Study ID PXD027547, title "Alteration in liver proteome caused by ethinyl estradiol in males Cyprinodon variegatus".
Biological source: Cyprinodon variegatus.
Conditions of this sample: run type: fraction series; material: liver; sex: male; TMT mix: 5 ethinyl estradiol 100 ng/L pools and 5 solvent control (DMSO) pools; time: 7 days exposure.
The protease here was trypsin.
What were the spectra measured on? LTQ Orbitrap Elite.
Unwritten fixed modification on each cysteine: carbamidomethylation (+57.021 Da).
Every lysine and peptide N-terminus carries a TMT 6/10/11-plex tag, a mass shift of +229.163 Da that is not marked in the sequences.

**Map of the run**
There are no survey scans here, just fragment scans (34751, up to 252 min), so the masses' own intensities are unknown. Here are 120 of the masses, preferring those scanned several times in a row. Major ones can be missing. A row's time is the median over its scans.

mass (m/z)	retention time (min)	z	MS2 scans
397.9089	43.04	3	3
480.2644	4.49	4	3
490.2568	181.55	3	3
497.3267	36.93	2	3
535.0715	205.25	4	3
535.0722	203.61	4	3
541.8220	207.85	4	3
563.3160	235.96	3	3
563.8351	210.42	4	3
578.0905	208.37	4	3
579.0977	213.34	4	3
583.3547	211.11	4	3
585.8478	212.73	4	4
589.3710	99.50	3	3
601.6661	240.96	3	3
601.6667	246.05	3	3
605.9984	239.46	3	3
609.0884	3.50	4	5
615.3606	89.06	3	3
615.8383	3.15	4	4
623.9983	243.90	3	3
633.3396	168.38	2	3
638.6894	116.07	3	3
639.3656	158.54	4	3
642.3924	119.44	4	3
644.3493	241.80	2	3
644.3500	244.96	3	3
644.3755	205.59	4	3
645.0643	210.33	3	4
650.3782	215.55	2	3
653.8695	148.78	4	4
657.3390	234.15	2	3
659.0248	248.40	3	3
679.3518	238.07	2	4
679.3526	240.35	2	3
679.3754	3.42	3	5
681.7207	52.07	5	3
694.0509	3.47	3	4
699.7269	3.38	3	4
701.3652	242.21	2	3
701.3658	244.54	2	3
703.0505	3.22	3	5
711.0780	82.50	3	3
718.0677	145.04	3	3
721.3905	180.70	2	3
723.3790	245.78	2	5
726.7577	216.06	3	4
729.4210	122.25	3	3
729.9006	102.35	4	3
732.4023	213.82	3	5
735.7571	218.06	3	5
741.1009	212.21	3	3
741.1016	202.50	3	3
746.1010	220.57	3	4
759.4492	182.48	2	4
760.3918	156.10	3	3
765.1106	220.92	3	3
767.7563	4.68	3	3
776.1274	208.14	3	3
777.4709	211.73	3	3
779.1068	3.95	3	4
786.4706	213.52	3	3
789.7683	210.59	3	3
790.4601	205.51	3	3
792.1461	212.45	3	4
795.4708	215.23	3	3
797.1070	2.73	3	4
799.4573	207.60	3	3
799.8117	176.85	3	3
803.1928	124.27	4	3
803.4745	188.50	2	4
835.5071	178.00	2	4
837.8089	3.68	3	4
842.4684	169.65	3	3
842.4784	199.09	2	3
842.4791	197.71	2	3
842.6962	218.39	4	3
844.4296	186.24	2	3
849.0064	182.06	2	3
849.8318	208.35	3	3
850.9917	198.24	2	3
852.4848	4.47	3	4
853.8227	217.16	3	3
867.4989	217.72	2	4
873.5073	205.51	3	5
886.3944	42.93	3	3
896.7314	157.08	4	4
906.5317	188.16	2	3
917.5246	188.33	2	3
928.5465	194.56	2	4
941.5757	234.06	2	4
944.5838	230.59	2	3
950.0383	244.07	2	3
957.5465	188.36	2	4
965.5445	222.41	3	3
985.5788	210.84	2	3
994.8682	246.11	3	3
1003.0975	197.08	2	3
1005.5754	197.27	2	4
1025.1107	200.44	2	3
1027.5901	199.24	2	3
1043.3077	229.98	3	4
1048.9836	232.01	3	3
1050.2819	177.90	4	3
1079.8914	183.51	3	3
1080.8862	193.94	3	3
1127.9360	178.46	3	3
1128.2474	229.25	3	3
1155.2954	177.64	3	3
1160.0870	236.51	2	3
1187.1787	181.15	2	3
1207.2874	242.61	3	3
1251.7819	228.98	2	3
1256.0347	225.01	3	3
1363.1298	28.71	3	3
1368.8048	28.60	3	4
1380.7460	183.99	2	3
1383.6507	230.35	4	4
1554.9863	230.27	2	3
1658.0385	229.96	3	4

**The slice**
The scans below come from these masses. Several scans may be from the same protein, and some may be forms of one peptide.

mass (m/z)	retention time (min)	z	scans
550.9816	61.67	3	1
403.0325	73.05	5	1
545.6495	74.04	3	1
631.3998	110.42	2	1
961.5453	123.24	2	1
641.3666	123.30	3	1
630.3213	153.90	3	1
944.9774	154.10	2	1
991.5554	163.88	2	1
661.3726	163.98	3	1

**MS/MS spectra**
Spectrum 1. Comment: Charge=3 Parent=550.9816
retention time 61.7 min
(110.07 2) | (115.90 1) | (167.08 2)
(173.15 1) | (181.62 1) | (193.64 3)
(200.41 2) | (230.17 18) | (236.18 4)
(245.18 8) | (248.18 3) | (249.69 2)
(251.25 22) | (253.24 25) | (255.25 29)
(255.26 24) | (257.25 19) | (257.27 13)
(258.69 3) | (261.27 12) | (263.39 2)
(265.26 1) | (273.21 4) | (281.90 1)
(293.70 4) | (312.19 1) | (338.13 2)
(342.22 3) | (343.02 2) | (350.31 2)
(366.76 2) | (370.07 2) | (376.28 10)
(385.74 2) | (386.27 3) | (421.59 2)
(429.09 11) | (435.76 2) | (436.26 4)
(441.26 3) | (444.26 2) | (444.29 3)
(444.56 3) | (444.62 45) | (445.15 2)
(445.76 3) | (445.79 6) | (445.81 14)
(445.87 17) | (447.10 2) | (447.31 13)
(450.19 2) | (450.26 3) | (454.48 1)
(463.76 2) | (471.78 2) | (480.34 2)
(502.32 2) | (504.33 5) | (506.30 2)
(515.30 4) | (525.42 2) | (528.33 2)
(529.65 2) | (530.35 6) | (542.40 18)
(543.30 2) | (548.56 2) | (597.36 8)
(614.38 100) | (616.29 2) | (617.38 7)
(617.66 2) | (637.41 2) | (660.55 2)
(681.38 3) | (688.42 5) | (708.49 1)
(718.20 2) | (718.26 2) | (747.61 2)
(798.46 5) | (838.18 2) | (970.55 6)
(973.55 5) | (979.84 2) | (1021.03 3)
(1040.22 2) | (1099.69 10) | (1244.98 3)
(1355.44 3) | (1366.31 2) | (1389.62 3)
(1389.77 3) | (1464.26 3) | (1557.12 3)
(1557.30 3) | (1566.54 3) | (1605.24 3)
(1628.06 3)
Labelled peaks: 376.28 -> y1 +K, 447.31 -> y2 +A, 681.38 -> y4 +SM[Oxidation], 386.27 -> b1 +R, 193.64 -> b1++, 614.38 -> b3 +LD, 798.46 -> b5 +PS, 450.26 -> b6++ +T, 970.55 -> b7 +A, 530.35 -> y3-CH4SO, 617.38 -> y4-CH4SO, 688.42 -> y5-CH4SO, 973.55 -> y8-CH4SO, 597.36 -> b3-NH3, 441.26 -> b6-H2O++, 529.65 -> precursor-CH4SO+++, 230.17 -> tag ion
ID: RLDPSTASM[Oxidation]AK - 99%
From: Long-chain specific acyl-CoA dehydrogenase, mitochondrial (A0A3Q2FTE3)

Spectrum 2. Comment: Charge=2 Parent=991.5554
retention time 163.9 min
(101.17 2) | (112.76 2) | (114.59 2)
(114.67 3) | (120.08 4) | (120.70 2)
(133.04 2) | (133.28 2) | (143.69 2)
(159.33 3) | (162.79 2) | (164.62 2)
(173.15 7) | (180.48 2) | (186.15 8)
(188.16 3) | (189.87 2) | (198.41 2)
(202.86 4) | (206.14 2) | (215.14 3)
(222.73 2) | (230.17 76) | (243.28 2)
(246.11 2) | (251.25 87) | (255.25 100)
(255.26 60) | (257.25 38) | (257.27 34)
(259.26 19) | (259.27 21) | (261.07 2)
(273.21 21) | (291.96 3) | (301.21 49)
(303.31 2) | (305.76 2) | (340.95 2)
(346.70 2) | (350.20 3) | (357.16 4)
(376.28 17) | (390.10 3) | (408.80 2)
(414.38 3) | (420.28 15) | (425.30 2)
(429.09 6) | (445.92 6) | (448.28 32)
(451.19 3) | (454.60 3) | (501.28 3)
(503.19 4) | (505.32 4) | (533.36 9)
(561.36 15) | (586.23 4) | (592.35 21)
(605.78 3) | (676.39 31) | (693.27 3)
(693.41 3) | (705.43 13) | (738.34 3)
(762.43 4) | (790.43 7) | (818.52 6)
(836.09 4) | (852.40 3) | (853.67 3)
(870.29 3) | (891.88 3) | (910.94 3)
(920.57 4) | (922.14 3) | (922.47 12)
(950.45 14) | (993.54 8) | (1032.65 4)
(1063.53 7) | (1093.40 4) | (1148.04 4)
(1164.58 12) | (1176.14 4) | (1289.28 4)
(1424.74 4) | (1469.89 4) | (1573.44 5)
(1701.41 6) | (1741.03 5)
Labelled peaks: 376.28 -> y1 +K, 505.32 -> y2 +E, 592.35 -> y3 +S, 705.43 -> y4 +L, 818.52 -> y5 +L, 1032.65 -> y7 +LT, 301.21 -> b1 +A, 448.28 -> b2 +F, 561.36 -> b3 +I, 676.39 -> b4 +D, 790.43 -> b5 +N, 950.45 -> b6 +C, 1063.53 -> b7 +L, 1164.58 -> b8 +T, 273.21 -> a1, 420.28 -> a2, 533.36 -> a3, 762.43 -> a5, 922.47 -> a6, 390.10 -> internal DNC, 503.19 -> internal IDNC, 120.08 -> imm(F), 133.04 -> imm(C(cam)), 230.17 -> tag ion
ID: AFIDNCLTLLSEK - 99%
From: Long-chain specific acyl-CoA dehydrogenase, mitochondrial (A0A3Q2FTE3)

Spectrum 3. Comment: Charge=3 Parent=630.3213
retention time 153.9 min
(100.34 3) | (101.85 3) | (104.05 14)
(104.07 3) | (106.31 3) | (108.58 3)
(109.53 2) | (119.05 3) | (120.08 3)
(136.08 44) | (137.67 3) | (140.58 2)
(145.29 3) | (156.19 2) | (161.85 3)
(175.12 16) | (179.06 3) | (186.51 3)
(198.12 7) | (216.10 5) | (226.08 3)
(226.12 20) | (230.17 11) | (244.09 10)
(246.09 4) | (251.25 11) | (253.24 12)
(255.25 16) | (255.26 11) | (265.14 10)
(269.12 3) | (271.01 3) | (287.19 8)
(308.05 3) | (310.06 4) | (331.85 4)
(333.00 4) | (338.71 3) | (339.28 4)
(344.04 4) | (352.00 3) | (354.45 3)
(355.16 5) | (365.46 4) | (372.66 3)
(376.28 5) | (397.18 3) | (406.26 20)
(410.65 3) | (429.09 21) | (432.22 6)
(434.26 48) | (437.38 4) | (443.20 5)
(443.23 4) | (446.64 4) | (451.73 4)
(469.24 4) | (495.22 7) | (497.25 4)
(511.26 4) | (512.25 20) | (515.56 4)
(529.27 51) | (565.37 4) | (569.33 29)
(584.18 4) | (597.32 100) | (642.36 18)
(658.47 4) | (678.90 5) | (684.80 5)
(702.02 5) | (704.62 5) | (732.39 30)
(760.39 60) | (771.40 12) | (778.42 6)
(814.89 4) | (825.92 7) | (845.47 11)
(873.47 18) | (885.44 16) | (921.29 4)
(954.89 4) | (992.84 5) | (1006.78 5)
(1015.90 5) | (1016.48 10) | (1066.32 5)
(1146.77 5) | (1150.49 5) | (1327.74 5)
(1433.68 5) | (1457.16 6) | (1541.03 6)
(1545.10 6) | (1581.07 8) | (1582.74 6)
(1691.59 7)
Labelled peaks: 175.12 -> y1 +R, 432.22 -> y3 +QE, 529.27 -> y4 +P, 265.14 -> y4++, 642.36 -> y5 +L, 771.40 -> y6 +E, 885.44 -> y7 +N, 1016.48 -> y8 +M, 287.19 -> b1 +G, 434.26 -> b2 +F, 597.32 -> b3 +Y, 760.39 -> b4 +Y, 873.47 -> b5 +L, 511.26 -> y4-H2O, 512.25 -> y4-NH3, 406.26 -> a2, 569.33 -> a3, 732.39 -> a4, 845.47 -> a5, 198.12 -> internal PQ-CO, 216.10 -> internal NE-CO, 226.08 -> internal NE-H2O, 226.12 -> internal PQ, 244.09 -> internal NE, 246.09 -> internal MN, 355.16 -> internal PQE, 104.05 -> imm(M), 120.08 -> imm(F), 136.08 -> imm(Y), 230.17 -> tag ion
ID: GFYYLMNELPQER - 99%
From: Long-chain specific acyl-CoA dehydrogenase, mitochondrial (A0A3Q2FTE3)

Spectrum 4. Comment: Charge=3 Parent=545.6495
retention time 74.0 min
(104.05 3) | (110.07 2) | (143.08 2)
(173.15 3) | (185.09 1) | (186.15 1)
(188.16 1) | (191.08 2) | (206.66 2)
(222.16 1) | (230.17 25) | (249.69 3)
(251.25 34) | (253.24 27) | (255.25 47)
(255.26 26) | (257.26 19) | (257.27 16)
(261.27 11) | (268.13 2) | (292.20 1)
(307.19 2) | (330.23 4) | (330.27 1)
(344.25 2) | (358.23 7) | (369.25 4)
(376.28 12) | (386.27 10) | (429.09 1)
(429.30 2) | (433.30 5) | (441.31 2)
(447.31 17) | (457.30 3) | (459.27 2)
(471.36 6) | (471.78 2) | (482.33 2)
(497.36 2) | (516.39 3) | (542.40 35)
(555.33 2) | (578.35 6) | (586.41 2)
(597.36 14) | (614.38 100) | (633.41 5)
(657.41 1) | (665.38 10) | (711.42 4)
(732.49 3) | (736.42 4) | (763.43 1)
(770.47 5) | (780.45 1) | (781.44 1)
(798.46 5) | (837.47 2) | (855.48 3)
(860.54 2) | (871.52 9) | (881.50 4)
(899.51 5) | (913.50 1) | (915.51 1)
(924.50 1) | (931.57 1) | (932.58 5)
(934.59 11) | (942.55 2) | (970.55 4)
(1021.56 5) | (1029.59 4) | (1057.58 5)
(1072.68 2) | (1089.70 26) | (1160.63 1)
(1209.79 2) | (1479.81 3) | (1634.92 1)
Compared with scan 1, the neutral mass is about 16.00 Da lighter. Shared peaks include that scan's b1, b3, b5, b7, y1 and y2. Moved by the same mass: scan 1's y4 to 665.38.
Labelled peaks: 376.28 -> y1 +K, 447.31 -> y2 +A, 578.35 -> y3 +M, 665.38 -> y4 +S, 736.42 -> y5 +A, 837.47 -> y6 +T, 924.50 -> y7 +S, 1021.56 -> y8 +P, 386.27 -> b1 +R, 614.38 -> b3 +LD, 798.46 -> b5 +PS, 899.51 -> b6 +T, 970.55 -> b7 +A, 1057.58 -> b8 +S, 429.30 -> y2-H2O, 482.33 -> b2-NH3, 597.36 -> b3-NH3, 780.45 -> b5-H2O, 781.44 -> b5-NH3, 881.50 -> b6-H2O, 471.36 -> a2, 770.47 -> a5, 871.52 -> a6, 942.55 -> a7, 1029.59 -> a8, 1634.92 -> precursor, 104.05 -> imm(M), 230.17 -> tag ion
ID: RLDPSTASMAK - 99%
From: Long-chain specific acyl-CoA dehydrogenase, mitochondrial (A0A3Q2FTE3)

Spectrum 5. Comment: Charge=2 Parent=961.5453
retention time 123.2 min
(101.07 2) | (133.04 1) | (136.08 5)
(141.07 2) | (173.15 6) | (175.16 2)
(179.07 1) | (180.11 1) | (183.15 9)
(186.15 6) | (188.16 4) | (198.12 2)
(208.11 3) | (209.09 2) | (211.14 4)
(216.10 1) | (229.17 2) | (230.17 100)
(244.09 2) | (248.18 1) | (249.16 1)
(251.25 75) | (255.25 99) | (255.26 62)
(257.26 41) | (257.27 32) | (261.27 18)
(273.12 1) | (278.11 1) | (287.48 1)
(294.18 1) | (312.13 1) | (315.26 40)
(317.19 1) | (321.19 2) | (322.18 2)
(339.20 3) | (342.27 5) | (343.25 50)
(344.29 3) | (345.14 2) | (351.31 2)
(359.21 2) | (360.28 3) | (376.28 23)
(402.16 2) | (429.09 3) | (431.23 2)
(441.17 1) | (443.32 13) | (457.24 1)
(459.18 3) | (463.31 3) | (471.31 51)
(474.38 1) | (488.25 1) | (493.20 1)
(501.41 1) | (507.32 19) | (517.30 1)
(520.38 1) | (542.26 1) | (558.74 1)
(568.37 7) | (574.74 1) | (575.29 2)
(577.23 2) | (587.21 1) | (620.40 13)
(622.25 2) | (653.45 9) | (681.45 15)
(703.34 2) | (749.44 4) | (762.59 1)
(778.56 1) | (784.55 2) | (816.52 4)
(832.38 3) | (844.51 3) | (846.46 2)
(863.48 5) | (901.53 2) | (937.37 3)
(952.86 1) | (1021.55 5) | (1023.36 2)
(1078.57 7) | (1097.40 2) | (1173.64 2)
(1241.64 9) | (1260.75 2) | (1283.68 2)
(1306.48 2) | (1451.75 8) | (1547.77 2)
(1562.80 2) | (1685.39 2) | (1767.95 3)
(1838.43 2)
Labelled peaks: 376.28 -> y1 +K, 507.32 -> y2 +M, 620.40 -> y3 +I, 749.44 -> y4 +E, 863.48 -> y5 +N, 1021.55 -> y7 +GT, 1078.57 -> y8 +G, 1241.64 -> y9 +Y, 343.25 -> b1 +I, 471.31 -> b2 +Q, 568.37 -> b3 +P, 681.45 -> b4 +I, 844.51 -> b5 +Y, 901.53 -> b6 +G, 1173.64 -> b9 +GTN, 846.46 -> y5-NH3, 1562.80 -> y12-NH3, 315.26 -> a1, 443.32 -> a2, 653.45 -> a4, 816.52 -> a5, 216.10 -> internal GGT, 273.12 -> internal GTN, 278.11 -> internal YGG, 339.20 -> internal QPI, 345.14 -> internal TNE, 402.16 -> internal GTNE, 431.23 -> internal PIYG, 488.25 -> internal PIYGG, 101.07 -> imm(Q), 136.08 -> imm(Y), 230.17 -> tag ion
ID: IQPIYGGTNEIMK - 99%
From: Long-chain specific acyl-CoA dehydrogenase, mitochondrial (A0A3Q2FTE3)

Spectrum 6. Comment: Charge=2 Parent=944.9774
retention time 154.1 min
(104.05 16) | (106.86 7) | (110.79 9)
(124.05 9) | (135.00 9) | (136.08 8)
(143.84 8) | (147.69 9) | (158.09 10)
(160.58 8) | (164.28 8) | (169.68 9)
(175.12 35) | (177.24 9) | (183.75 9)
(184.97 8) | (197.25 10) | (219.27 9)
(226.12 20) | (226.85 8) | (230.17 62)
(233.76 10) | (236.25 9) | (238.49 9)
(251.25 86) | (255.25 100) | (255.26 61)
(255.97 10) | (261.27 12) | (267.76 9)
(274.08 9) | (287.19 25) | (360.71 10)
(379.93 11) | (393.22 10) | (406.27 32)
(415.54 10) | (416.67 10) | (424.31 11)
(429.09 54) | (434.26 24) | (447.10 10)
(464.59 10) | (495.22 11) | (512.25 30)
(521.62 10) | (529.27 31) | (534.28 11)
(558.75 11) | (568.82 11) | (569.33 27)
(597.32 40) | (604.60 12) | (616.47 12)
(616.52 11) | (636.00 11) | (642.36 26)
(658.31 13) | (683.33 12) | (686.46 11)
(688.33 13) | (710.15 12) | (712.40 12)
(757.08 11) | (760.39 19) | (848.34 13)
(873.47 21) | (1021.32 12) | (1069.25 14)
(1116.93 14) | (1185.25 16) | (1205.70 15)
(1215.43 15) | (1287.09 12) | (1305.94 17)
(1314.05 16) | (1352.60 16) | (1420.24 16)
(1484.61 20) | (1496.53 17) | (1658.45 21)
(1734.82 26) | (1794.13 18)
Same neutral mass as scan 3, at another charge and at about the same time. Recurring here: scan 3's b1, b2, b3, b4, b5, y1, y4 and y5.
Labelled peaks: 175.12 -> y1 +R, 529.27 -> y4 +PQE, 642.36 -> y5 +L, 287.19 -> b1 +G, 434.26 -> b2 +F, 597.32 -> b3 +Y, 760.39 -> b4 +Y, 873.47 -> b5 +L, 158.09 -> y1-NH3, 512.25 -> y4-NH3, 406.27 -> a2, 569.33 -> a3, 104.05 -> imm(M), 136.08 -> imm(Y), 230.17 -> tag ion
ID: GFYYLMNELPQER - 99%
From: Long-chain specific acyl-CoA dehydrogenase, mitochondrial (A0A3Q2FTE3)

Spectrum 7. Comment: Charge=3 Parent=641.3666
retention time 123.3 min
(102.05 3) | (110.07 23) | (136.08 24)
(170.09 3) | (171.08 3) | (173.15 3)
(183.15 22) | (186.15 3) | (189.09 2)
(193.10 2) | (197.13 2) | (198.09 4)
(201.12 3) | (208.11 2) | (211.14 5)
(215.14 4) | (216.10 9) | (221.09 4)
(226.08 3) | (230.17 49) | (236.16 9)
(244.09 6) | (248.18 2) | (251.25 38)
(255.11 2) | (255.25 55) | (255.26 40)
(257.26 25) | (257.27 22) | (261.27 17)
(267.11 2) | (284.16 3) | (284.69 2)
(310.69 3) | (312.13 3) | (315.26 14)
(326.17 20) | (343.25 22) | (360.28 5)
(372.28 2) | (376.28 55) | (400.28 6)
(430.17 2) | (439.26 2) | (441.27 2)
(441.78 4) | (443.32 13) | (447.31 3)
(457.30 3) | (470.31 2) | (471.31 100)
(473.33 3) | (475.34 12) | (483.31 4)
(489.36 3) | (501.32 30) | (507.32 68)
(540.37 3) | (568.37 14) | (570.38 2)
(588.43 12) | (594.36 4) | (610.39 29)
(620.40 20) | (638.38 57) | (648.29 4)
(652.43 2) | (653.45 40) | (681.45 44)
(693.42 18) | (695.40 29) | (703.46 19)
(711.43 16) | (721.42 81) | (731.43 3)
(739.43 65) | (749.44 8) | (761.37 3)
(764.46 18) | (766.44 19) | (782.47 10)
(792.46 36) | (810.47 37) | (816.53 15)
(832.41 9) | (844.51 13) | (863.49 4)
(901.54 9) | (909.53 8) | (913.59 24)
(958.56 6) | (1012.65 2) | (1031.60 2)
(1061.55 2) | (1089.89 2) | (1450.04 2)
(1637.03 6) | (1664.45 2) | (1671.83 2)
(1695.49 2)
The same neutral mass as scan 5, in a different charge state and at about the same time. Recurring here: scan 5's b4, b5, b6, y1, y2, y3, y4 and y5.
Labelled peaks: 376.28 -> y1 +K, 507.32 -> y2 +M, 620.40 -> y3 +I, 749.44 -> y4 +E, 863.49 -> y5 +N, 343.25 -> b1 +I, 471.31 -> b2 +Q, 568.37 -> b3 +P, 681.45 -> b4 +I, 844.51 -> b5 +Y, 901.54 -> b6 +G, 958.56 -> b7 +G, 731.43 -> y4-H2O, 1061.55 -> y8-NH3, 315.26 -> a1, 443.32 -> a2, 540.37 -> a3, 653.45 -> a4, 198.09 -> internal GGT-H2O, 216.10 -> internal GGT, 102.05 -> imm(E), 136.08 -> imm(Y), 230.17 -> tag ion
ID: IQPIYGGTNEIMK - 99%
From: Long-chain specific acyl-CoA dehydrogenase, mitochondrial (A0A3Q2FTE3)

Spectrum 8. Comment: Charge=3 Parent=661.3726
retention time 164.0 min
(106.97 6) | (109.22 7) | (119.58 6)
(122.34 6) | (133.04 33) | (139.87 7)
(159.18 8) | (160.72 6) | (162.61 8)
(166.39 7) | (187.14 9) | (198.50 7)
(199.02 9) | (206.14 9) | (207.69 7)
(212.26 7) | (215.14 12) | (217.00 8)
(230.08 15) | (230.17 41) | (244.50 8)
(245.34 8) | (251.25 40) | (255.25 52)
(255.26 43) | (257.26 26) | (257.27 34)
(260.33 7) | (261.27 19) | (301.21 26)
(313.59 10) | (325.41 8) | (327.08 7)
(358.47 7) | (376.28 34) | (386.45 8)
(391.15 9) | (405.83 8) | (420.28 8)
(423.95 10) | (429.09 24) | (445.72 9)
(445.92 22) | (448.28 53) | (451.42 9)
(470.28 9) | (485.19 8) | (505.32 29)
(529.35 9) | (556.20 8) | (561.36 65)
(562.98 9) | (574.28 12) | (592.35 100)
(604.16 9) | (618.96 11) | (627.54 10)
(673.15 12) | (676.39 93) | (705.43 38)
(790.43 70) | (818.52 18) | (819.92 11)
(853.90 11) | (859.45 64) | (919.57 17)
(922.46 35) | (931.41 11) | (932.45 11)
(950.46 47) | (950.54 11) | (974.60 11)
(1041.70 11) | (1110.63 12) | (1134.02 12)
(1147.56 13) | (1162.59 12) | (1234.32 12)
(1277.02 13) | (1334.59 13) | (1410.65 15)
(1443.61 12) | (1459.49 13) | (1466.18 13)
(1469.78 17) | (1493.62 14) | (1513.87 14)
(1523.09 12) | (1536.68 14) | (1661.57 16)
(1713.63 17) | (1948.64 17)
Same neutral mass as scan 2, in a different charge state and at about the same time. Shared peaks include scan 2's b4, b5, b6, y1, y2, y3, y4 and y5.
Labelled peaks: 376.28 -> y1 +K, 505.32 -> y2 +E, 592.35 -> y3 +S, 705.43 -> y4 +L, 818.52 -> y5 +L, 919.57 -> y6 +T, 301.21 -> b1 +A, 448.28 -> b2 +F, 561.36 -> b3 +I, 676.39 -> b4 +D, 790.43 -> b5 +N, 950.46 -> b6 +C, 932.45 -> b6-H2O, 1147.56 -> b8-NH3, 420.28 -> a2, 922.46 -> a6, 133.04 -> imm(C(cam)), 230.17 -> tag ion
ID: AFIDNCLTLLSEK - 99%
From: Long-chain specific acyl-CoA dehydrogenase, mitochondrial (A0A3Q2FTE3)

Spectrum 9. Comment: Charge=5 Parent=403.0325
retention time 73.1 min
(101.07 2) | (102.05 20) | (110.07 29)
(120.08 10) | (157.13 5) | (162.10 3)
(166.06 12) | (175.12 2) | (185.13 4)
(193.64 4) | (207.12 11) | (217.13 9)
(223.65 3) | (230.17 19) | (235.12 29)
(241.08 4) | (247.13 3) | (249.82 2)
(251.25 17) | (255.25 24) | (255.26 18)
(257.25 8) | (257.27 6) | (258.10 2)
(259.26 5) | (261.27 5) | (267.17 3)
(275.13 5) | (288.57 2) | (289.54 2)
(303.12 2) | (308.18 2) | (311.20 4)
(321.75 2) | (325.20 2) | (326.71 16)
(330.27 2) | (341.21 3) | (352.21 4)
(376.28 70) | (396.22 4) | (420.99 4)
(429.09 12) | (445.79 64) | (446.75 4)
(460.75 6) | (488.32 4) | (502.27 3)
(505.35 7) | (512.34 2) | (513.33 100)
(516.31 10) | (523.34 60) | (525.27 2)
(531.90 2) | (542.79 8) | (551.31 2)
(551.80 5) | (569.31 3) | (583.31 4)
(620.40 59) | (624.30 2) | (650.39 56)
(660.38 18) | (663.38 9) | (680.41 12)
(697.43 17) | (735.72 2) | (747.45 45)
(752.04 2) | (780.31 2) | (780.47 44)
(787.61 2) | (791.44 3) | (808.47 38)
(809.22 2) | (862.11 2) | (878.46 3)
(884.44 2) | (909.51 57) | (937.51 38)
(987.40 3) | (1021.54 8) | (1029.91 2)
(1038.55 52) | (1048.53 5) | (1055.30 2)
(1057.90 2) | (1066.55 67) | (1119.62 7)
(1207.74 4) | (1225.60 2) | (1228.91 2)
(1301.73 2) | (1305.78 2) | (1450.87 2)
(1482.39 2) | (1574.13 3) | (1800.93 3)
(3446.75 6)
Labelled peaks: 376.28 -> y1 +K, 513.33 -> y2 +H, 650.39 -> y3 +H, 747.45 -> y4 +P, 249.82 -> y4+++, 193.64 -> b1++ +R, 267.17 -> b2++ +F, 680.41 -> b3 +F, 808.47 -> b4 +Q, 937.51 -> b5 +E, 1066.55 -> b6 +E, 583.31 -> b7++ +V, 516.31 -> b2-NH3, 663.38 -> b3-NH3, 791.44 -> b4-NH3, 396.22 -> b4-NH3++, 460.75 -> b5-NH3++, 525.27 -> b6-NH3++, 505.35 -> a2, 780.47 -> a4, 909.51 -> a5, 1038.55 -> a6, 207.12 -> internal PH-CO, 235.12 -> internal PH, 247.13 -> internal HH-CO, 275.13 -> internal HH, 101.07 -> imm(Q), 102.05 -> imm(E), 110.07 -> imm(H), 120.08 -> imm(F), 230.17 -> tag ion
ID: RFFQEEVVPHHK - 99%
From: Long-chain specific acyl-CoA dehydrogenase, mitochondrial (A0A3Q2FTE3)

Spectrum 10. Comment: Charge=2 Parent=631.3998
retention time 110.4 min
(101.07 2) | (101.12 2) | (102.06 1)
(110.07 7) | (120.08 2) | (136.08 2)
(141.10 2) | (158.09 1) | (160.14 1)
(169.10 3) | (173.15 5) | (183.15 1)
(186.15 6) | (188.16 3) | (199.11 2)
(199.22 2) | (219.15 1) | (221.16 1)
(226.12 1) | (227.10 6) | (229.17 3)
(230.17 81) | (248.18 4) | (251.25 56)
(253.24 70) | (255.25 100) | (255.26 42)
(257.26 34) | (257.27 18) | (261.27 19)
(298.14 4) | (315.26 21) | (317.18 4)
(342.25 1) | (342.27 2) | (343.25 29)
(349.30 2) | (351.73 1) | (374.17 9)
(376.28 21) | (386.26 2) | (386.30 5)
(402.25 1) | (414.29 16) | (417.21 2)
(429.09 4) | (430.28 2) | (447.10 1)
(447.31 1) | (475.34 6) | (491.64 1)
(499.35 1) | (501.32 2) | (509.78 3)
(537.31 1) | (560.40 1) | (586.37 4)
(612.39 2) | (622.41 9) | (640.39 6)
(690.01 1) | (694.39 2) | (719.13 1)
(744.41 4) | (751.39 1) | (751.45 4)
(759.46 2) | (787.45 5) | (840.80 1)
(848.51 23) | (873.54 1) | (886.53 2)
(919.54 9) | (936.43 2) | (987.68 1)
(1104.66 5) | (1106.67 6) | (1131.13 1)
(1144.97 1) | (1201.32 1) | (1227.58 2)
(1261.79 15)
Labelled peaks: 376.28 -> y1 +K, 447.31 -> y2 +A, 560.40 -> y3 +L, 848.51 -> y6 +SSN, 919.54 -> y7 +A, 343.25 -> b1 +L, 414.29 -> b2 +A, 501.32 -> b3 +S, 886.53 -> b7, 430.28 -> y2-NH3, 315.26 -> a1, 386.30 -> a2, 1261.79 -> precursor, 230.17 -> tag ion
ID: LASSNLAK - 75%; else anything else - 25%
From: ubiquitinyl hydrolase 1 (A0A3Q2GHR1), if the peptide is right

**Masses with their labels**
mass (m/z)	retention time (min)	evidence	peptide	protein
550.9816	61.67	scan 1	RLDPSTASM[Oxidation]AK	Long-chain specific acyl-CoA dehydrogenase, mitochondrial (A0A3Q2FTE3)
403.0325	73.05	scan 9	RFFQEEVVPHHK	Long-chain specific acyl-CoA dehydrogenase, mitochondrial (A0A3Q2FTE3)
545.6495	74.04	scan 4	RLDPSTASMAK	Long-chain specific acyl-CoA dehydrogenase, mitochondrial (A0A3Q2FTE3)
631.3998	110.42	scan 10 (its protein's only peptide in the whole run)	LASSNLAK (uncertain)	ubiquitinyl hydrolase 1 (A0A3Q2GHR1), if the peptide is right (rests on one peptide)
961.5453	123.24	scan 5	IQPIYGGTNEIMK	Long-chain specific acyl-CoA dehydrogenase, mitochondrial (A0A3Q2FTE3)
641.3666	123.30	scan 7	IQPIYGGTNEIMK	Long-chain specific acyl-CoA dehydrogenase, mitochondrial (A0A3Q2FTE3)
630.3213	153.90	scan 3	GFYYLMNELPQER	Long-chain specific acyl-CoA dehydrogenase, mitochondrial (A0A3Q2FTE3)
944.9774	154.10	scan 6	GFYYLMNELPQER	Long-chain specific acyl-CoA dehydrogenase, mitochondrial (A0A3Q2FTE3)
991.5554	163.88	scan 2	AFIDNCLTLLSEK	Long-chain specific acyl-CoA dehydrogenase, mitochondrial (A0A3Q2FTE3)
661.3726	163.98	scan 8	AFIDNCLTLLSEK	Long-chain specific acyl-CoA dehydrogenase, mitochondrial (A0A3Q2FTE3)

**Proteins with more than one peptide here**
- Scans 1, 2, 3, 4, 5, 6, 7, 8 and 9: 5 peptides of Long-chain specific acyl-CoA dehydrogenase, mitochondrial (A0A3Q2FTE3). These scans cover residues 33-44, 247-259, 313-336 and 374-386 of its 397 residues.